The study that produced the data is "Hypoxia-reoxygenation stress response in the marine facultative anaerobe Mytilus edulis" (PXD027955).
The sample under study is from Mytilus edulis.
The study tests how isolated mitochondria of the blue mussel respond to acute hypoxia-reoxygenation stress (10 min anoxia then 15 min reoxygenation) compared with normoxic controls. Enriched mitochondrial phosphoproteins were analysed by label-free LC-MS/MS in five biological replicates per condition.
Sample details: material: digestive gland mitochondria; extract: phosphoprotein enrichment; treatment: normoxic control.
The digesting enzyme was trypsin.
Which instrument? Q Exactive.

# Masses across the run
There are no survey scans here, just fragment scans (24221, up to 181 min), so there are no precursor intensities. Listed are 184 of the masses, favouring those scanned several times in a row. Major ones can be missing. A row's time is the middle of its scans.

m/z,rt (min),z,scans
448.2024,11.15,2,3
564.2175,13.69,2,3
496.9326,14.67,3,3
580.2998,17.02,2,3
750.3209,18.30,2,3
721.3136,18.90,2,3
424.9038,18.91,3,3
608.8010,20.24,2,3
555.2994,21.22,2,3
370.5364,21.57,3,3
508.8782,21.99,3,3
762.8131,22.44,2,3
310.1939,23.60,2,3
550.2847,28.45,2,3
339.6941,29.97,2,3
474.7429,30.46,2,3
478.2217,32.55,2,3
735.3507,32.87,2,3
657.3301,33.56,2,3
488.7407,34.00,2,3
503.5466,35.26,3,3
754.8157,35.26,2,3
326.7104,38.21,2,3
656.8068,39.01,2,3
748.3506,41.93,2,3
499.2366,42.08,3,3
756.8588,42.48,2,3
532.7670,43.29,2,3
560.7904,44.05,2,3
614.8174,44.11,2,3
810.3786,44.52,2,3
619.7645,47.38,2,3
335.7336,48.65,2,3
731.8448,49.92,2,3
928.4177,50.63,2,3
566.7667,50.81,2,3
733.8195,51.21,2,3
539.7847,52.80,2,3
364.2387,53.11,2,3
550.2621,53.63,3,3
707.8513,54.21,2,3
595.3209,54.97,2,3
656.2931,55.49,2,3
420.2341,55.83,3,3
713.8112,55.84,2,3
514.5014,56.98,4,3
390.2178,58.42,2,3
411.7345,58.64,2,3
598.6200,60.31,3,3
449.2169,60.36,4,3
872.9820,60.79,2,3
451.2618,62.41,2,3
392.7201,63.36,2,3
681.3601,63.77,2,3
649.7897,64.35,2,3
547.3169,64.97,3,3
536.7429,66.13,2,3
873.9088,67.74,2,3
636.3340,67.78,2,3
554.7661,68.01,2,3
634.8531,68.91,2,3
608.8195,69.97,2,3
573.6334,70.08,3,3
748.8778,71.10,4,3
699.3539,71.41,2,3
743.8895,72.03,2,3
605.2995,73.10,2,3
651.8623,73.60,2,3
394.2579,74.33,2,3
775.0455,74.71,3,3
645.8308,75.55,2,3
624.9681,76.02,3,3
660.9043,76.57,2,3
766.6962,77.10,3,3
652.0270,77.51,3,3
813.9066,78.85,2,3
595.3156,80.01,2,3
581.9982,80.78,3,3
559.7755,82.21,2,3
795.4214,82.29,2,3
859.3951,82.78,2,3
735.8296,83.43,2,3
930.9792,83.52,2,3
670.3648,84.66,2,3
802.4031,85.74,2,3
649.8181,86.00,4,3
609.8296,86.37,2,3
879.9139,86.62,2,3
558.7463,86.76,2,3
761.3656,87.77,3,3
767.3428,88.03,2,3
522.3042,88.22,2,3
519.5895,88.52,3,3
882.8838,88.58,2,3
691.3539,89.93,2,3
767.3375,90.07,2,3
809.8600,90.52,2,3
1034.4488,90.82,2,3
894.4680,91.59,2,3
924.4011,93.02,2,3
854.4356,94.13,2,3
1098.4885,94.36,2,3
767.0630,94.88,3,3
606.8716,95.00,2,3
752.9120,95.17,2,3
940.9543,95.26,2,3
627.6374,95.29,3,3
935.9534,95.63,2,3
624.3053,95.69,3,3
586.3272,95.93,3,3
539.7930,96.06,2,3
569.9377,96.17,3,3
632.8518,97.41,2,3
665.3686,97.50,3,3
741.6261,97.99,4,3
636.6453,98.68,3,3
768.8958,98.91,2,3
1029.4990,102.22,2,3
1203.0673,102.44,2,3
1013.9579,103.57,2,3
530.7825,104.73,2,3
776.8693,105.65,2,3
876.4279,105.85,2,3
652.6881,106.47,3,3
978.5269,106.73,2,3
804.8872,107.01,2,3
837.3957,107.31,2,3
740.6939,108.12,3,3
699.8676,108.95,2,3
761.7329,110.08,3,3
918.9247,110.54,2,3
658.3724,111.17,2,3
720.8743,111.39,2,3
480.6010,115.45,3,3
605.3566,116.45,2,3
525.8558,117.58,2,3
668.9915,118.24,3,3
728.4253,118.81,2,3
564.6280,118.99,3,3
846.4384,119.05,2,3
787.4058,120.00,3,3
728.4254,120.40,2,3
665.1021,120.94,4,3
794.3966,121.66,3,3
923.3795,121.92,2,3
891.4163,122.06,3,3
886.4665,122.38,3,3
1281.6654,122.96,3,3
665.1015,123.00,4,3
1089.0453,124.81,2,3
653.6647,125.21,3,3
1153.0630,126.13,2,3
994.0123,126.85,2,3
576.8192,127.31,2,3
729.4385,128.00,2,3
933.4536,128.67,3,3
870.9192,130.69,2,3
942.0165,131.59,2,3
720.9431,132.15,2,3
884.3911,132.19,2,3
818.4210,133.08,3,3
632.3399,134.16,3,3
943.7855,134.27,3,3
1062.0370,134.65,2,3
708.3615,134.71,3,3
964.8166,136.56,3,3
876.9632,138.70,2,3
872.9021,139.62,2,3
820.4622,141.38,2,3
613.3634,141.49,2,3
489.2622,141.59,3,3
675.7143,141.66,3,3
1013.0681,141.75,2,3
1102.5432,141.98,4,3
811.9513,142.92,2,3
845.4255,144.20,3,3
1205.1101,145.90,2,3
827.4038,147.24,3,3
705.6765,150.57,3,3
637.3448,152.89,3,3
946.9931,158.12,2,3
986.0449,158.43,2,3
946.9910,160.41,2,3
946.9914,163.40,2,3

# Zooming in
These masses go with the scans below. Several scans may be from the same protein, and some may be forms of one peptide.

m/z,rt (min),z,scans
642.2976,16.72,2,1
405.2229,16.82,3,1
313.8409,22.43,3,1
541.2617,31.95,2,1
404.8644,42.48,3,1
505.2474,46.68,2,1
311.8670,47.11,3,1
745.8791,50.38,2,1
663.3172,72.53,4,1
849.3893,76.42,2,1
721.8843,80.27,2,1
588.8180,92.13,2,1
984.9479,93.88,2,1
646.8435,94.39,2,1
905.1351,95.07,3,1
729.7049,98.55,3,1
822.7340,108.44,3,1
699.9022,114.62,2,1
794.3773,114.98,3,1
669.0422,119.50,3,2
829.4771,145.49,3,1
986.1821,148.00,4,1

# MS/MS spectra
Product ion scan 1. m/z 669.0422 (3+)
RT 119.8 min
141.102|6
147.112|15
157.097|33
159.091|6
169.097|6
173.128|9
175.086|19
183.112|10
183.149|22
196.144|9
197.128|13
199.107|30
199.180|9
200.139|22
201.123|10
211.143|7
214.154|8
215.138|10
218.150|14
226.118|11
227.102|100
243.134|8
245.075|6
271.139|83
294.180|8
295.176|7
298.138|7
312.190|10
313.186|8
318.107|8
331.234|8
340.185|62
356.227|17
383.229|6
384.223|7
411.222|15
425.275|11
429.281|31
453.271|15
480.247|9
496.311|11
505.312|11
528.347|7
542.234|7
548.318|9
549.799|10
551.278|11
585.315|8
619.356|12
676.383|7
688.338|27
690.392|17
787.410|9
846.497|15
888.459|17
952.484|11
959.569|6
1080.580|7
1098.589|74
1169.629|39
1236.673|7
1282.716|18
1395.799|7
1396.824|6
Fragment assignments: 147.112 -> y1, 480.247 -> y4, 551.278 -> y5, 688.338 -> y6, 787.410 -> y7, 888.459 -> y8, 1098.589 -> y10, 549.799 -> y10++, 1169.629 -> y11, 585.315 -> y11++, 1282.716 -> y12, 1395.799 -> y13, 157.097 -> b2, 271.139 -> b3, 384.223 -> b4, 1080.580 -> y10-H2O, 356.227 -> a4, 294.180 -> internal PIT-H2O, 312.190 -> internal PIT, 340.185 -> internal IPE, 383.229 -> internal APIT, 453.271 -> internal IPEI, 548.318 -> internal PITVH, 619.356 -> internal PITVHA
Best match: GVNIPEIIAPITVHAAFDK
Assignment confidence: secure
Protein: sphinganine-1-phosphate aldolase (MEDL_7266, A0A8S3QE47)

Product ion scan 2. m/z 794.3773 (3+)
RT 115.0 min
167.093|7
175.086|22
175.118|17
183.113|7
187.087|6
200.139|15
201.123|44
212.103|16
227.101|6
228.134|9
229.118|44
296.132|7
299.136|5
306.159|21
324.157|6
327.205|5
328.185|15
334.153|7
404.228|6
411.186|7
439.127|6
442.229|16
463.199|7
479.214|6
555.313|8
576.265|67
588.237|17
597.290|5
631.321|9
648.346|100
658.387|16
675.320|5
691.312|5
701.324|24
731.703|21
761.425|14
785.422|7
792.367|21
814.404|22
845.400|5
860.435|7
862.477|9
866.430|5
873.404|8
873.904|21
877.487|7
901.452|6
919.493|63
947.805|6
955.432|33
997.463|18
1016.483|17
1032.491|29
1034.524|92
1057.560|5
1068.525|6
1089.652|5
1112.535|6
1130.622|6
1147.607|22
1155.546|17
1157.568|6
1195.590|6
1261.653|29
Fragment assignments: 404.228 -> y3, 792.367 -> y6, 955.432 -> y7, 1068.525 -> y8, 1155.546 -> y9, 296.132 -> b3, 588.237 -> b5, 701.324 -> b6, 814.404 -> b7, 1112.535 -> b10, 200.139 -> y2-H2O, 201.123 -> y2-NH3, 675.320 -> y11-NH3++, 997.463 -> b9-H2O, 299.136 -> internal SNP, 439.127 -> internal YC[+57.0215]D
Best match: GTHYELLSNPNSLYC[+57.0215]DLWAK
Assignment confidence: secure
Protein: Iron-sulfur clusters transporter ABCB7, mitochondrial (MEDL_13604, A0A8S3R156)

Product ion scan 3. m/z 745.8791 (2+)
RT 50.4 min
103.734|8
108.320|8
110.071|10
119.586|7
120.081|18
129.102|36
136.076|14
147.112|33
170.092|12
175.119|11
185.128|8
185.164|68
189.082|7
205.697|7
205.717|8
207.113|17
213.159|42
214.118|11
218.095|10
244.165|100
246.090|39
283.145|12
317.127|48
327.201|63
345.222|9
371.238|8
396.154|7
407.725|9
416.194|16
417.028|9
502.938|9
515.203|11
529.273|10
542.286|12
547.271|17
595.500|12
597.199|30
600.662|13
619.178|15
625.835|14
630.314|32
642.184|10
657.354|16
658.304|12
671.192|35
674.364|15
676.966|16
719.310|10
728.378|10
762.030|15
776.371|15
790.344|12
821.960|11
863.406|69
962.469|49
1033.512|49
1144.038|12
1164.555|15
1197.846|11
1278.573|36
Fragment assignments: 147.112 -> y1, 244.165 -> y2, 547.271 -> y5, 776.371 -> y7, 863.406 -> y8, 962.469 -> y9, 1033.512 -> y10, 1164.555 -> y11, 213.159 -> b2, 327.201 -> b3, 529.273 -> b5, 129.102 -> y1-H2O, 658.304 -> y6-NH3, 185.164 -> a2, 214.118 -> internal VN, 218.095 -> internal NM-CO, 246.090 -> internal NM, 317.127 -> internal NMA, 416.194 -> internal VNMA
Best match: IVNMAVSTQTSDPK
Assignment confidence: secure
Protein: Innexin (inx, A0A8S3PTP2)

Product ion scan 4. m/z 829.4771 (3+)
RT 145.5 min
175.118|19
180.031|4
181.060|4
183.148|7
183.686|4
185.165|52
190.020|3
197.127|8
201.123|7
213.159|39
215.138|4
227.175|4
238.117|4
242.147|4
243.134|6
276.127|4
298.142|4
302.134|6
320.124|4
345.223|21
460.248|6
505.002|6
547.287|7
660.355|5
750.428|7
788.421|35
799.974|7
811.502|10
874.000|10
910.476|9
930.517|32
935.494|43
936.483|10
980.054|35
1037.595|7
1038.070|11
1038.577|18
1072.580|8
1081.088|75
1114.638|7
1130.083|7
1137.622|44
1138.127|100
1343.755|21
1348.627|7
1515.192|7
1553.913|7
Fragment assignments: 175.118 -> y1, 345.223 -> y3, 460.248 -> y4, 547.287 -> y5, 660.355 -> y6, 788.421 -> y8, 935.494 -> y9, 1343.755 -> y13, 750.428 -> y14++, 799.974 -> y15++, 930.517 -> y17++, 980.054 -> y18++, 1037.595 -> y19++, 1081.088 -> y20++, 1137.622 -> y21++, 213.159 -> b2, 1072.580 -> y20-NH3++, 185.165 -> a2, 197.127 -> internal PV, 201.123 -> internal IS, 227.175 -> internal LI, 242.147 -> internal GAL, 302.134 -> internal SDV, 1138.127 -> y21++ isotope
Best match: VLISDVNFVRPVVIFGALSDVAR
Assignment confidence: secure
Protein: TJP1 (MEDL_8128, A0A8S3QEL3)

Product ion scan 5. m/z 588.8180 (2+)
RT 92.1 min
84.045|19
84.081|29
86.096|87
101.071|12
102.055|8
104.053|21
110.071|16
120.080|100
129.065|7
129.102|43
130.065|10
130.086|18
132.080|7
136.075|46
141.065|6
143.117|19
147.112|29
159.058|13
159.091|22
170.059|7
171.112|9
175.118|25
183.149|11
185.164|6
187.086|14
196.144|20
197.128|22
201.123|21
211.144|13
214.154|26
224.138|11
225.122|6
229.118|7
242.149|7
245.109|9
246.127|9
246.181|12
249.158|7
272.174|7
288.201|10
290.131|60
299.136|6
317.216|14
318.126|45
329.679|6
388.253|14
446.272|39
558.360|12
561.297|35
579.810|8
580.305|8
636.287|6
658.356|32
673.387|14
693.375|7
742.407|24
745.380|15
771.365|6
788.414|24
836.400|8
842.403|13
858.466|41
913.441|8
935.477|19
Fragment assignments: 147.112 -> y1, 246.181 -> y2, 317.216 -> y3, 388.253 -> y4, 558.360 -> y6, 673.387 -> y7, 788.414 -> y8, 935.477 -> y9, 242.149 -> b2, 129.102 -> y1-H2O, 130.086 -> y1-NH3, 224.138 -> b2-H2O, 225.122 -> b2-NH3, 771.365 -> b7-H2O, 842.403 -> b8-H2O, 913.441 -> b9-H2O, 101.071 -> a1, 214.154 -> a2, 579.810 -> precursor-H2O++, 580.305 -> precursor-NH3++, 84.045 -> imm(Q-NH3), 84.081 -> imm(K-NH3), 86.096 -> imm(L/I), 120.080 -> imm(F)
Best match: QLFDDGLAAVK
Assignment confidence: secure
Protein: TTI1 (MEDL_42402, A0A8S3TGY0)

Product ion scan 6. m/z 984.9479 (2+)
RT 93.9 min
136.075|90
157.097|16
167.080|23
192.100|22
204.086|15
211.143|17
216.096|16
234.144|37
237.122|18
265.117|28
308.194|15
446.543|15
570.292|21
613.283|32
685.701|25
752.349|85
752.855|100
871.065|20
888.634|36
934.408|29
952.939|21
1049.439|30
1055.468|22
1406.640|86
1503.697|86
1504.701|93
Fragment assignments: 234.144 -> y2, 613.283 -> y5, 934.408 -> y8, 1049.439 -> y9, 1406.640 -> y12, 1503.697 -> y13, 752.349 -> y13++, 265.117 -> b2, 237.122 -> a2, 211.143 -> internal PI, 216.096 -> internal TN, 308.194 -> internal PPI, 570.292 -> internal PPIFD, 136.075 -> imm(Y), 752.855 -> y13++ isotope, 1504.701 -> y13 isotope
Best match: YTNSPPIFDSYAYTDSK
Assignment confidence: probable
Protein: MMEL1 (MEDL_17309, A0A8S3R7I6)

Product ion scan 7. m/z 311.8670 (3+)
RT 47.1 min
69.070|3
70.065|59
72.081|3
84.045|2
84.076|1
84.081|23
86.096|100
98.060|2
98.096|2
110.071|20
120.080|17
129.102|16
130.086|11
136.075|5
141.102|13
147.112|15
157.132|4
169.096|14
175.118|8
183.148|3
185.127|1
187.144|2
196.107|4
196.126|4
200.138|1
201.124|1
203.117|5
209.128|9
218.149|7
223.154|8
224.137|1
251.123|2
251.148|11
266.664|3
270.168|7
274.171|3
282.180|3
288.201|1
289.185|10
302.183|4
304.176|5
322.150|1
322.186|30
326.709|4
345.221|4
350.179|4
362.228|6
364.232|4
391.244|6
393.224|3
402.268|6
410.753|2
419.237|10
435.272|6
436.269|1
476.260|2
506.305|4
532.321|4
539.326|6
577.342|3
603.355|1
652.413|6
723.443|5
Fragment assignments: 147.112 -> y1, 218.149 -> y2, 289.185 -> y3, 402.268 -> y4, 539.326 -> y5, 270.168 -> y5++, 652.413 -> y6, 326.709 -> y6++, 723.443 -> y7, 362.228 -> y7++, 410.753 -> y8++, 274.171 -> y8+++, 282.180 -> b3, 532.321 -> b5, 266.664 -> b5++, 129.102 -> y1-H2O, 130.086 -> y1-NH3, 200.138 -> y2-H2O, 201.124 -> y2-NH3, 183.148 -> a2, 141.102 -> internal PA-CO, 157.132 -> internal AL-CO, 169.096 -> internal PA, 185.127 -> internal AL, 223.154 -> internal LH-CO, 251.148 -> internal LH, 322.186 -> internal ALH, 364.232 -> internal LHI, 393.224 -> internal HIAA, 419.237 -> internal PALH, 435.272 -> internal ALHI, 603.355 -> internal PALHIA, 70.065 -> imm(P), 84.081 -> imm(K-NH3), 86.096 -> imm(L/I), 110.071 -> imm(H)
Best match: LPALHIAAK
Assignment confidence: secure
Protein: ANK (MEDL_67026, A0A8S3VL63)

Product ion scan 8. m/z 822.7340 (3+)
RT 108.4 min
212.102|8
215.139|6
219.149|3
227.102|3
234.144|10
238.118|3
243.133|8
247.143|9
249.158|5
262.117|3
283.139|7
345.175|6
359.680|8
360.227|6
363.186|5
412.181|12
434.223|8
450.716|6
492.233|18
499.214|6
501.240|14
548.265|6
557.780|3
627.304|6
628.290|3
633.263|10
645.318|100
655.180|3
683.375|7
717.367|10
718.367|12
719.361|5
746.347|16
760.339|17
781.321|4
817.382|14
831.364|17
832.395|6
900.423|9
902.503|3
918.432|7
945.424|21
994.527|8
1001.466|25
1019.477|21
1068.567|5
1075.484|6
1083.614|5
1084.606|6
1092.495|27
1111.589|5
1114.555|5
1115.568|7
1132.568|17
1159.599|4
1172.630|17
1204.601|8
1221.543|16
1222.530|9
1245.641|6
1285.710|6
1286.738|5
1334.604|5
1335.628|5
Fragment assignments: 234.144 -> y2, 363.186 -> y3, 434.223 -> y4, 548.265 -> y5, 645.318 -> y6, 760.339 -> y7, 945.424 -> y9, 1092.495 -> y10, 1221.543 -> y11, 1334.604 -> y12, 633.263 -> b5, 746.347 -> b6, 817.382 -> b7, 918.432 -> b8, 1019.477 -> b9, 1132.568 -> b10, 1245.641 -> b11, 345.175 -> y3-H2O, 627.304 -> y6-H2O, 628.290 -> y6-NH3, 900.423 -> b8-H2O, 450.716 -> b8-H2O++, 1001.466 -> b9-H2O, 501.240 -> b9-H2O++, 1068.567 -> b10-CH4SO, 1114.555 -> b10-H2O, 557.780 -> b10-H2O++, 212.102 -> internal PN, 215.139 -> internal TL, 243.133 -> internal LE, 262.117 -> internal FN, 283.139 -> internal PNA, 412.181 -> internal PNAE, 499.214 -> internal PNAES, 1115.568 -> b10-H2O isotope
Best match: KNQM[+15.9949]DIATTLLEFNADPNAESK
Assignment confidence: secure
Protein: ANK (MEDL_67026, A0A8S3VL63)

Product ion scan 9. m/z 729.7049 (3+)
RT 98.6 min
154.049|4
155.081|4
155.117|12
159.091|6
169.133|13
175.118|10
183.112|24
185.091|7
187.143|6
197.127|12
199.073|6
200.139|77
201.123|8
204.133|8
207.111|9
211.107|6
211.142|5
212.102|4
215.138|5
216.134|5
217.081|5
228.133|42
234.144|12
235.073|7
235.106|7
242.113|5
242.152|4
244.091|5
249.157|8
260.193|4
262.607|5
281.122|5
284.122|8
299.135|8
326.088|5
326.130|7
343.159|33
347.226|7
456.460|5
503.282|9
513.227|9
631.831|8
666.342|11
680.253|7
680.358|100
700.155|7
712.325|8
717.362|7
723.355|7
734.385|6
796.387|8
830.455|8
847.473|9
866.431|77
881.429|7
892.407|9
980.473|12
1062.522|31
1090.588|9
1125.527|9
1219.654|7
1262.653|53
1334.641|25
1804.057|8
Fragment assignments: 234.144 -> y2, 347.226 -> y3, 734.385 -> y6, 847.473 -> y7, 1090.588 -> y9, 1219.654 -> y10, 1334.641 -> y11, 717.362 -> y12++, 866.431 -> y15++, 980.473 -> y17++, 228.133 -> b2, 343.159 -> b3, 216.134 -> y2-H2O, 215.138 -> y4-NH3++, 830.455 -> y7-NH3, 211.107 -> b2-NH3, 326.130 -> b3-NH3, 200.139 -> a2, 183.112 -> internal LS-H2O, 185.091 -> internal PS, 201.123 -> internal LS, 211.142 -> internal IP, 281.122 -> internal PSN-H2O, 299.135 -> internal PSN, 513.227 -> internal PSNVD
Best match: NIDIPSNVDEDKLQC[+57.0215]VLSK
Assignment confidence: secure
Protein: SHSP domain-containing protein (MEDL_23235, A0A8S3RLT0)

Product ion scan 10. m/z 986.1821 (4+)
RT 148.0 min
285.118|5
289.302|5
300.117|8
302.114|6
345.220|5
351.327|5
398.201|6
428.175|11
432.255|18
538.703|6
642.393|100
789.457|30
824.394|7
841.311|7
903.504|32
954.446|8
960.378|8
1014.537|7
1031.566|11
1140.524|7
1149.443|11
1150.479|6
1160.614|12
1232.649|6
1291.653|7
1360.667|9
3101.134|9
Fragment assignments: no ion series assigned
Best match: not identified

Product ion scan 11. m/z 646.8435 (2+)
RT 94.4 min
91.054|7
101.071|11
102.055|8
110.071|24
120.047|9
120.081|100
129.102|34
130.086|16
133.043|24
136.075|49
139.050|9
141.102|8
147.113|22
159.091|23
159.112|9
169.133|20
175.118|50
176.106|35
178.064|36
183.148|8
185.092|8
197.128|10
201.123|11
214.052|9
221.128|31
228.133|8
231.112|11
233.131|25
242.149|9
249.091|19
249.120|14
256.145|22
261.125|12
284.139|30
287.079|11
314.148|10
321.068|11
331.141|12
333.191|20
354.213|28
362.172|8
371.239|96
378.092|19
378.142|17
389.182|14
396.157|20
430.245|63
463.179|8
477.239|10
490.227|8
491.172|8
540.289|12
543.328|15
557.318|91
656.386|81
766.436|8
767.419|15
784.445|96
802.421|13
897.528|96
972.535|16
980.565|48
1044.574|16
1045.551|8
Fragment assignments: no ion series assigned
Best match: unknown
Several fragments fit a peptide of similar m/z: C[+57.0215]C[+57.0215]GLC[+57.0215]VLPWK (2+), giving 147.113 -> y1, 321.068 -> b2, 333.191 -> y2, 378.092 -> b3, 430.245 -> y3, 491.172 -> b4, 543.328 -> y4, 972.535 -> y8

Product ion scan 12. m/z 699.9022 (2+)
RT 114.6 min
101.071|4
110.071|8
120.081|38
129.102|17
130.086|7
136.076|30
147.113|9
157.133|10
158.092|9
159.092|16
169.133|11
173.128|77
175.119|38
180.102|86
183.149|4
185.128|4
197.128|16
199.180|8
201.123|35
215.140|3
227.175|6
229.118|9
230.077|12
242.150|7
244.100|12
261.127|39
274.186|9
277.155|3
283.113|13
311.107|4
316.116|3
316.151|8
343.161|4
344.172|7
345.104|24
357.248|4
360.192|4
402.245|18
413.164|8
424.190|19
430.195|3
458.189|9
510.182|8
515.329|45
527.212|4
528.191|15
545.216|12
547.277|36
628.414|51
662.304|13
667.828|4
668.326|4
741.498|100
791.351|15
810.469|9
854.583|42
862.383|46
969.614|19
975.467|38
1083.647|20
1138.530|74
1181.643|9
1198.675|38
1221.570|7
Fragment assignments: 175.119 -> y1, 274.186 -> y2, 402.245 -> y3, 515.329 -> y4, 628.414 -> y5, 741.498 -> y6, 854.583 -> y7, 969.614 -> y8, 1083.647 -> y9, 1198.675 -> y10, 201.123 -> b2, 316.151 -> b3, 430.195 -> b4, 545.216 -> b5, 158.092 -> y1-NH3, 1181.643 -> y10-NH3, 413.164 -> b4-NH3, 527.212 -> b5-H2O, 528.191 -> b5-NH3, 173.128 -> a2, 199.180 -> internal IL-CO, 227.175 -> internal IL, 229.118 -> internal LD, 230.077 -> internal DN, 242.150 -> internal LQ, 343.161 -> internal LDN, 345.104 -> internal DND, 458.189 -> internal LDND, 101.071 -> imm(Q)
Best match: SLDNDILILQVR
Assignment confidence: secure
Protein: G domain-containing protein (MEDL_34091, A0A8S3SHS8)
Likely also present: IM[+15.9949]YLAEDWWR (2+), giving 261.127 -> b2, 424.190 -> b3, 547.277 -> y3, 662.304 -> y4, 791.351 -> y5, 862.383 -> y6, 975.467 -> y7, 1138.530 -> y8

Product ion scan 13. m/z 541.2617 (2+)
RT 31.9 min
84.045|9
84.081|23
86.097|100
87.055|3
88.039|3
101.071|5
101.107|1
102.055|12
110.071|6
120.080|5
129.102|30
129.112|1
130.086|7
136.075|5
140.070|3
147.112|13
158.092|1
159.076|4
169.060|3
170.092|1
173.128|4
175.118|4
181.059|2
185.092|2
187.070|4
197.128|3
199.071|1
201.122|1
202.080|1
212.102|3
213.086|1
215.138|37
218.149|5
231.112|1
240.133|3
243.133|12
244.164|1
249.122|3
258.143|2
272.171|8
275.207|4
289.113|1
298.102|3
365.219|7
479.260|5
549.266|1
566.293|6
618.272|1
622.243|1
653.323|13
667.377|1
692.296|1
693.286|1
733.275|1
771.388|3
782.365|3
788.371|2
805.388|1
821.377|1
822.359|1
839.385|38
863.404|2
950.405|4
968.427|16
Fragment assignments: 147.112 -> y1, 218.149 -> y2, 365.219 -> y3, 479.260 -> y4, 566.293 -> y5, 653.323 -> y6, 782.365 -> y7, 839.385 -> y8, 968.427 -> y9, 243.133 -> b2, 129.102 -> y1-H2O, 130.086 -> y1-NH3, 201.122 -> y2-NH3, 549.266 -> y5-NH3, 821.377 -> y8-H2O, 822.359 -> y8-NH3, 215.138 -> a2, 159.076 -> internal EG-CO, 169.060 -> internal EG-H2O, 187.070 -> internal EG, 202.080 -> internal SN, 289.113 -> internal SSN, 84.045 -> imm(E-H2O), 84.081 -> imm(K-NH3), 86.097 -> imm(L/I), 87.055 -> imm(N), 101.107 -> imm(K), 102.055 -> imm(E), 120.080 -> imm(F)
Best match: IEGESSNFAK
Assignment confidence: secure
Protein: G domain-containing protein (MEDL_34091, A0A8S3SHS8)

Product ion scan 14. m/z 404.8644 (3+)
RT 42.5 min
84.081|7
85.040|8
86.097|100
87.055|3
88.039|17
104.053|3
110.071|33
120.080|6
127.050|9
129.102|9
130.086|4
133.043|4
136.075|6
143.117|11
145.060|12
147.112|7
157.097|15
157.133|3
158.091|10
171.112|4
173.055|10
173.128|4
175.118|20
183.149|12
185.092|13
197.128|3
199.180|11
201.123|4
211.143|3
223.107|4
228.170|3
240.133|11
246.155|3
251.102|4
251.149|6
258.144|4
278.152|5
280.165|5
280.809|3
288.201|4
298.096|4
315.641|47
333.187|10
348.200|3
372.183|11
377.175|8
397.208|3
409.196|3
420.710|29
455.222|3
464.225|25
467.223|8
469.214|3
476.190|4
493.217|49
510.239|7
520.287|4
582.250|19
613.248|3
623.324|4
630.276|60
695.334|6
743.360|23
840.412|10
Fragment assignments: 175.118 -> y1, 246.155 -> y2, 333.187 -> y3, 493.217 -> y4, 630.276 -> y5, 315.641 -> y5++, 743.360 -> y6, 372.183 -> y6++, 840.412 -> y7, 420.710 -> y7++, 464.225 -> y8++, 173.055 -> b2, 158.091 -> y1-NH3, 476.190 -> y4-NH3, 613.248 -> y5-NH3, 455.222 -> y8-H2O++, 88.039 -> a1, 145.060 -> a2, 258.144 -> a3, 143.117 -> internal GL-CO, 157.097 -> internal SP-CO, 171.112 -> internal GL, 173.128 -> internal LS-CO, 183.149 -> internal PL-CO, 185.092 -> internal SP, 201.123 -> internal LS, 211.143 -> internal PL, 251.149 -> internal LH, 298.096 -> internal HC[+57.0215], 348.200 -> internal PLH, 86.097 -> imm(L/I), 110.071 -> imm(H), 133.043 -> imm(C(cam))
Best match: DGLSPLHC[+57.0215]SAR
Assignment confidence: secure
Protein: ANK (MEDL_67026, A0A8S3VL63)

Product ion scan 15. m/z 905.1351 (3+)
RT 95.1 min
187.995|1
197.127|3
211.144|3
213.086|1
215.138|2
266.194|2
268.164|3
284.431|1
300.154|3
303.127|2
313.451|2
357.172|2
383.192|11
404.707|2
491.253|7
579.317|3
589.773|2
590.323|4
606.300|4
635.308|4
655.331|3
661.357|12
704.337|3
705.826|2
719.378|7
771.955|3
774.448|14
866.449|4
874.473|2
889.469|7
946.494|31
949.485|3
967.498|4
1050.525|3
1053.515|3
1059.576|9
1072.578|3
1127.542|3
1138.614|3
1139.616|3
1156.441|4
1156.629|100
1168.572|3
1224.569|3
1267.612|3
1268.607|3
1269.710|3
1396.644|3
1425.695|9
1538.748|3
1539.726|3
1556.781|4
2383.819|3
Fragment assignments: no ion series assigned
Best match: no peptide assigned

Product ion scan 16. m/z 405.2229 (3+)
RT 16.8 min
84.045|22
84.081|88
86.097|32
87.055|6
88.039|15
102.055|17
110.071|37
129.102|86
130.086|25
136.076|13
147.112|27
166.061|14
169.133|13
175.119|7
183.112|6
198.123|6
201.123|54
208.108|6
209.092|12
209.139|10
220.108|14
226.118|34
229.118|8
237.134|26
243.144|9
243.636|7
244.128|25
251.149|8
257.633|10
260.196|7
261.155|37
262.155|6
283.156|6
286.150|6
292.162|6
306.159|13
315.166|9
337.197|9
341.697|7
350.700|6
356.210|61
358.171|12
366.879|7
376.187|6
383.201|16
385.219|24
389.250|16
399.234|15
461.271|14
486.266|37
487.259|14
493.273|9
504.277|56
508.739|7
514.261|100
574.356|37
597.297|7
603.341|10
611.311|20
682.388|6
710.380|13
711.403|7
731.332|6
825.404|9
Fragment assignments: 147.112 -> y1, 261.155 -> y2, 389.250 -> y3, 504.277 -> y4, 603.341 -> y5, 350.700 -> y6++, 493.273 -> y8++, 366.879 -> y9+++, 229.118 -> b2, 385.219 -> b3, 514.261 -> b4, 257.633 -> b4++, 611.311 -> b5, 306.159 -> b5++, 710.380 -> b6, 825.404 -> b7, 129.102 -> y1-H2O, 130.086 -> y1-NH3, 243.144 -> y2-H2O, 244.128 -> y2-NH3, 486.266 -> y4-H2O, 243.636 -> y4-H2O++, 682.388 -> y6-H2O, 341.697 -> y6-H2O++, 88.039 -> a1, 201.123 -> a2, 286.150 -> internal RE, 358.171 -> internal DKN, 383.201 -> internal REP, 399.234 -> internal LRE, 84.045 -> imm(E-H2O), 84.081 -> imm(K-NH3), 86.097 -> imm(L/I), 87.055 -> imm(N), 102.055 -> imm(E)
Best match: DLREPVDKNK
Assignment confidence: secure
Protein: MMEL1 (MEDL_17309, A0A8S3R7I6)

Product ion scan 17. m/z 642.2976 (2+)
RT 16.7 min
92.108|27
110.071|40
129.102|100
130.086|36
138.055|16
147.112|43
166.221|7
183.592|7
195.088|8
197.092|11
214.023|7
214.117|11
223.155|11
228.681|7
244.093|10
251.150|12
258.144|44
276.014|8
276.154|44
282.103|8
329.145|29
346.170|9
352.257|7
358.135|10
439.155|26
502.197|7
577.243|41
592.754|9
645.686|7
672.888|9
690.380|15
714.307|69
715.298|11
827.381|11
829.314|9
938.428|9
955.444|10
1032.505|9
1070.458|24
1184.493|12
Fragment assignments: 147.112 -> y1, 276.154 -> y2, 577.243 -> y5, 714.307 -> y6, 827.381 -> y7, 955.444 -> y8, 1070.458 -> y9, 592.754 -> y10++, 214.117 -> b2, 329.145 -> b3, 129.102 -> y1-H2O, 130.086 -> y1-NH3, 258.144 -> y2-H2O, 938.428 -> y8-NH3, 197.092 -> b2-NH3, 195.088 -> internal HG, 223.155 -> internal LH-CO, 244.093 -> internal DQ, 251.150 -> internal LH, 358.135 -> internal NDQ, 439.155 -> internal HGED, 110.071 -> imm(H)
Best match: VNDQLHGEDEK
Assignment confidence: secure
Protein: Innexin (inx, A0A8S3PTP2)

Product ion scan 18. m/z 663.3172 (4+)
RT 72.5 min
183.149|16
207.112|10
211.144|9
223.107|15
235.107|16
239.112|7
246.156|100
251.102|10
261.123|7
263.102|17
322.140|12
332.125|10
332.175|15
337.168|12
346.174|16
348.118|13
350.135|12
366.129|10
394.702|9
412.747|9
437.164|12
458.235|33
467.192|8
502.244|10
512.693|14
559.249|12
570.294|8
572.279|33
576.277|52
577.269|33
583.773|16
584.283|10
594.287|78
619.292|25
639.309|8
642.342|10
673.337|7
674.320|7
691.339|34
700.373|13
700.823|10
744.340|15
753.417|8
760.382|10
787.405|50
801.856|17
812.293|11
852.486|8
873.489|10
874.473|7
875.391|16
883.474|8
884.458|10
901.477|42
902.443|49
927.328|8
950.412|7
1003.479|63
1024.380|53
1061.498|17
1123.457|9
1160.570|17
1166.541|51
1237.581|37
Fragment assignments: 246.156 -> y2, 458.235 -> y4, 572.279 -> y5, 700.373 -> y6, 787.405 -> y7, 1003.479 -> y9, 502.244 -> y9++, 1166.541 -> y10, 583.773 -> y10++, 1237.581 -> y11, 619.292 -> y11++, 700.823 -> y12++, 744.340 -> y13++, 801.856 -> y14++, 875.391 -> y15++, 594.287 -> b5, 691.339 -> b6, 346.174 -> b6++, 394.702 -> b7++, 901.477 -> b8, 576.277 -> b5-H2O, 674.320 -> b6-NH3, 337.168 -> b6-H2O++, 883.474 -> b8-H2O, 884.458 -> b8-NH3, 183.149 -> internal PI-CO, 207.112 -> internal YA-CO, 211.144 -> internal PI, 223.107 -> internal SY-CO, 235.107 -> internal YA, 251.102 -> internal SY, 263.102 -> internal FD, 322.140 -> internal SYA, 332.125 -> internal FDS-H2O, 348.118 -> internal DSY-H2O, 350.135 -> internal FDS, 366.129 -> internal DSY, 437.164 -> internal DSYA, 570.294 -> internal PPIFD
Best match: KYTNSPPIFDSYAYTDSKNPDAR
Assignment confidence: secure
Protein: MMEL1 (MEDL_17309, A0A8S3R7I6)

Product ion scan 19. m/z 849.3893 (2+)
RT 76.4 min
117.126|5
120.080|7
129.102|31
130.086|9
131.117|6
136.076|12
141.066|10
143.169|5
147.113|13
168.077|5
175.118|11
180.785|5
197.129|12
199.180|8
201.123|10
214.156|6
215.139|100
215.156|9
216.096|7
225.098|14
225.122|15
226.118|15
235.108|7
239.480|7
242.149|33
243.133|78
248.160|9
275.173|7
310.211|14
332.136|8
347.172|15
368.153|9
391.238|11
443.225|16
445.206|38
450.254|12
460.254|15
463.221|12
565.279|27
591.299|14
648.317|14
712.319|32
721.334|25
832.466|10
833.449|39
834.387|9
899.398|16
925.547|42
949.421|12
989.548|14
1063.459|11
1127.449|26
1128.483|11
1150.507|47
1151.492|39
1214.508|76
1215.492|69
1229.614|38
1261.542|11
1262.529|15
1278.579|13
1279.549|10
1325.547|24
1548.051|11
Fragment assignments: 147.113 -> y1, 248.160 -> y2, 450.254 -> y4, 565.279 -> y5, 712.319 -> y6, 1127.449 -> y9, 1214.508 -> y10, 243.133 -> b2, 129.102 -> y1-H2O, 130.086 -> y1-NH3, 648.317 -> y6-CH4SO, 949.421 -> y8-CH4SO, 1063.459 -> y9-CH4SO, 225.122 -> b2-H2O, 215.139 -> a2, 443.225 -> internal IQSN
Best match: ELIQSNDWM[+15.9949]DTTTK
Assignment confidence: secure
Protein: MMEL1 (MEDL_17309, A0A8S3R7I6)

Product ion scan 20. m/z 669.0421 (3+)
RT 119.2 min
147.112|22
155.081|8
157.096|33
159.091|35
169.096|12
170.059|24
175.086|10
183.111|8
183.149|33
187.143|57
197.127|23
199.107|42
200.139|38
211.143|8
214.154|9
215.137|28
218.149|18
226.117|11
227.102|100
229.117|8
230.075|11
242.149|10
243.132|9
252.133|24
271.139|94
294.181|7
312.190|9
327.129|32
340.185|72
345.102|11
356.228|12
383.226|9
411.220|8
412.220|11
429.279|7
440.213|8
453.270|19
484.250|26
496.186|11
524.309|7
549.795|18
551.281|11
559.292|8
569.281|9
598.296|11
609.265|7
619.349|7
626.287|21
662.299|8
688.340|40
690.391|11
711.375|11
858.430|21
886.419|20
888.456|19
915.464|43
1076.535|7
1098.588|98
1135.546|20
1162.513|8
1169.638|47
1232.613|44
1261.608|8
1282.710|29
Same precursor as scan 1. The peaks in common include that scan's y1, y5, y6, y8, y10, y10++, y11 and y12.
Fragment assignments: 147.112 -> y1, 551.281 -> y5, 688.340 -> y6, 888.456 -> y8, 1098.588 -> y10, 549.795 -> y10++, 1169.638 -> y11, 1282.710 -> y12, 157.096 -> b2, 271.139 -> b3, 294.181 -> internal PIT-H2O, 312.190 -> internal PIT, 340.185 -> internal IPE, 383.226 -> internal APIT, 453.270 -> internal IPEI, 524.309 -> internal PEIIA
Best match: GVNIPEIIAPITVHAAFDK
Assignment confidence: secure
Protein: sphinganine-1-phosphate aldolase (MEDL_7266, A0A8S3QE47)
Likely also present: WPDNIFPGYGFNLHAEK (3+), giving 484.250 -> y4, 626.287 -> b5, 711.375 -> y6, 915.464 -> y8, 1135.546 -> y10

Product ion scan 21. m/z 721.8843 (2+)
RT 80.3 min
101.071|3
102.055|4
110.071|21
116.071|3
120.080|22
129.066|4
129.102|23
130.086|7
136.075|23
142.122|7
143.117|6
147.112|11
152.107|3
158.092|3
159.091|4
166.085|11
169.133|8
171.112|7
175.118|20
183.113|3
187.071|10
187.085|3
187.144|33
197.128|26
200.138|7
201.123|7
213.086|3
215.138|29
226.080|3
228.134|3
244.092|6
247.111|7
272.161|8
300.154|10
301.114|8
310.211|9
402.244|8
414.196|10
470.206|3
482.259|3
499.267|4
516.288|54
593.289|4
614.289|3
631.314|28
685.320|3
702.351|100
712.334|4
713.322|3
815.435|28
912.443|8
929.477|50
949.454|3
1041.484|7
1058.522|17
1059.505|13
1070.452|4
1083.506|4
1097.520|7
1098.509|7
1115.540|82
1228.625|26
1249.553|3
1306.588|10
Fragment assignments: 175.118 -> y1, 402.244 -> y4, 516.288 -> y5, 631.314 -> y6, 702.351 -> y7, 815.435 -> y8, 929.477 -> y9, 1058.522 -> y10, 1115.540 -> y11, 1228.625 -> y12, 215.138 -> b2, 158.092 -> y1-NH3, 614.289 -> y6-NH3, 685.320 -> y7-NH3, 912.443 -> y9-NH3, 1041.484 -> y10-NH3, 1098.509 -> y11-NH3, 197.128 -> b2-H2O, 310.211 -> b3-H2O, 187.144 -> a2, 143.117 -> internal LG-CO, 171.112 -> internal LG, 187.071 -> internal GE, 200.138 -> internal NI-CO, 226.080 -> internal EN-H2O, 228.134 -> internal NI, 244.092 -> internal EN, 272.161 -> internal TLG, 300.154 -> internal LGE, 301.114 -> internal GEN, 414.196 -> internal LGEN, 102.055 -> imm(E)
Best match: LTLGENIADNGGIR
Assignment confidence: secure
Protein: MMEL1 (MEDL_17309, A0A8S3R7I6)

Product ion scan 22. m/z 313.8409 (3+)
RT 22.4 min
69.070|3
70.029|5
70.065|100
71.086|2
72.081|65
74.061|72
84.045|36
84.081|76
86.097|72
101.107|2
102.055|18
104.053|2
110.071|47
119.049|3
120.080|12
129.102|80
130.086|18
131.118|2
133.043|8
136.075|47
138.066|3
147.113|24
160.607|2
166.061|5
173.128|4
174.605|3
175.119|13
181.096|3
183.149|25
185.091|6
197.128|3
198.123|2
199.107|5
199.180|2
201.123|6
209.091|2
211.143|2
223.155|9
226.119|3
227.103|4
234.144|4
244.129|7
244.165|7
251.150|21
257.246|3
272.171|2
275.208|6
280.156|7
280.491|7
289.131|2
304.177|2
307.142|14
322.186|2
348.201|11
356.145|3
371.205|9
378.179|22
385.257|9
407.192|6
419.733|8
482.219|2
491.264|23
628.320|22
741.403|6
Fragment assignments: 147.113 -> y1, 74.061 -> y1++, 307.142 -> y2, 378.179 -> y3, 491.264 -> y4, 628.320 -> y5, 741.403 -> y6, 371.205 -> y6++, 419.733 -> y7++, 280.156 -> y7+++, 199.107 -> b2, 129.102 -> y1-H2O, 130.086 -> y1-NH3, 289.131 -> y2-H2O, 181.096 -> b2-H2O, 183.149 -> internal PL-CO, 211.143 -> internal PL, 223.155 -> internal LH-CO, 251.150 -> internal LH, 322.186 -> internal HIA, 348.201 -> internal PLH, 482.219 -> internal HIAC[+57.0215], 70.065 -> imm(P), 84.081 -> imm(K-NH3), 86.097 -> imm(L/I), 101.107 -> imm(K), 110.071 -> imm(H), 133.043 -> imm(C(cam))
Best match: TPLHIAC[+57.0215]K
Assignment confidence: secure
Protein: ANK (MEDL_67026, A0A8S3VL63)

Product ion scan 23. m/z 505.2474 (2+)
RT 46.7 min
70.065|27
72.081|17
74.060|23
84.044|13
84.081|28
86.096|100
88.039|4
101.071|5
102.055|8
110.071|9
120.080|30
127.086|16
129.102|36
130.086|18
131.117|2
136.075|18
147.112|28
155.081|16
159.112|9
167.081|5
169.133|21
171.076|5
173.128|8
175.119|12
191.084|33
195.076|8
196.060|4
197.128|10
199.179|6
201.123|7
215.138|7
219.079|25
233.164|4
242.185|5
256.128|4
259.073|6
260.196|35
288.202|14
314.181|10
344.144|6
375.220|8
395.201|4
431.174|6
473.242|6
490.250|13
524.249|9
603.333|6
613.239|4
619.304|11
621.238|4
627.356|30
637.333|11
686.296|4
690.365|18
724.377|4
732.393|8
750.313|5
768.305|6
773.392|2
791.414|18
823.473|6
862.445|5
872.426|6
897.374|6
Fragment assignments: 147.112 -> y1, 260.196 -> y2, 375.220 -> y3, 490.250 -> y4, 603.333 -> y5, 690.365 -> y6, 791.414 -> y7, 862.445 -> y8, 219.079 -> b2, 129.102 -> y1-H2O, 130.086 -> y1-NH3, 242.185 -> y2-H2O, 155.081 -> b2-CH4SO, 256.128 -> b3-CH4SO, 686.296 -> b7-CH4SO, 191.084 -> a2, 344.144 -> internal IDD, 431.174 -> internal SIDD, 74.060 -> imm(T), 84.081 -> imm(K-NH3), 86.096 -> imm(L/I), 88.039 -> imm(D)
Best match: M[+15.9949]ATSIDDLK
Assignment confidence: secure
Protein: AQP4 (MEDL_45480, A0A8S3TND3)

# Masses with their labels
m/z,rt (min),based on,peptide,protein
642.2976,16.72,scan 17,VNDQLHGEDEK,inx
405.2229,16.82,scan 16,DLREPVDKNK,MMEL1 (A0A8S3R7I6)
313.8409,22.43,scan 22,TPLHIAC[+57.0215]K,ANK (A0A8S3VL63)
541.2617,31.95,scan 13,IEGESSNFAK,G domain-containing protein (A0A8S3SHS8)
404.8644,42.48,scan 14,DGLSPLHC[+57.0215]SAR,ANK (A0A8S3VL63)
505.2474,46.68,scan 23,M[+15.9949]ATSIDDLK,AQP4 (A0A8S3TND3)
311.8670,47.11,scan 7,LPALHIAAK,ANK (A0A8S3VL63)
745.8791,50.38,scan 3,IVNMAVSTQTSDPK,inx
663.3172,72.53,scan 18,KYTNSPPIFDSYAYTDSKNPDAR,MMEL1 (A0A8S3R7I6)
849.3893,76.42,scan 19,ELIQSNDWM[+15.9949]DTTTK,MMEL1 (A0A8S3R7I6)
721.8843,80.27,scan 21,LTLGENIADNGGIR,MMEL1 (A0A8S3R7I6)
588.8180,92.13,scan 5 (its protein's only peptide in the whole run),QLFDDGLAAVK,TTI1 (A0A8S3TGY0) (rests on one peptide)
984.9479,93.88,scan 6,YTNSPPIFDSYAYTDSK,MMEL1 (A0A8S3R7I6)
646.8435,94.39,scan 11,unknown,-
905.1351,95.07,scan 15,unknown,-
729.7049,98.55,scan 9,NIDIPSNVDEDKLQC[+57.0215]VLSK,SHSP domain-containing protein (A0A8S3RLT0)
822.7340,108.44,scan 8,KNQM[+15.9949]DIATTLLEFNADPNAESK,ANK (A0A8S3VL63)
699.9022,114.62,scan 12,SLDNDILILQVR,G domain-containing protein (A0A8S3SHS8)
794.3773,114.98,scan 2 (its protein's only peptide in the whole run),GTHYELLSNPNSLYC[+57.0215]DLWAK,"Iron-sulfur clusters transporter ABCB7, mitochondrial (A0A8S3R156) (rests on one peptide)"
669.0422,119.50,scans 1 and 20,GVNIPEIIAPITVHAAFDK,sphinganine-1-phosphate aldolase (A0A8S3QE47)
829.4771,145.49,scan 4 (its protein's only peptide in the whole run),VLISDVNFVRPVVIFGALSDVAR,TJP1 (A0A8S3QEL3) (rests on one peptide)
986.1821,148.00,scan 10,unknown,-

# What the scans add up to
- Scans 3 and 17: 2 peptides of Innexin (inx, A0A8S3PTP2). These scans cover residues 138-151 and 332-342 of its 401 residues.
- Scans 6, 16, 18, 19 and 21: 5 peptides of MMEL1 (MEDL_17309, A0A8S3R7I6). These scans cover residues 228-250, 477-490, 548-557 and 665-678 of its 776 residues.
- Scans 7, 8, 14 and 22: 4 peptides of ANK (MEDL_67026, A0A8S3VL63). These scans cover residues 186-194, 294-304, 396-403 and 635-656 of its 1274 residues.
- Scans 12 and 13: 2 peptides of G domain-containing protein (MEDL_34091, A0A8S3SHS8). These scans cover residues 154-163 and 336-347 of its 354 residues.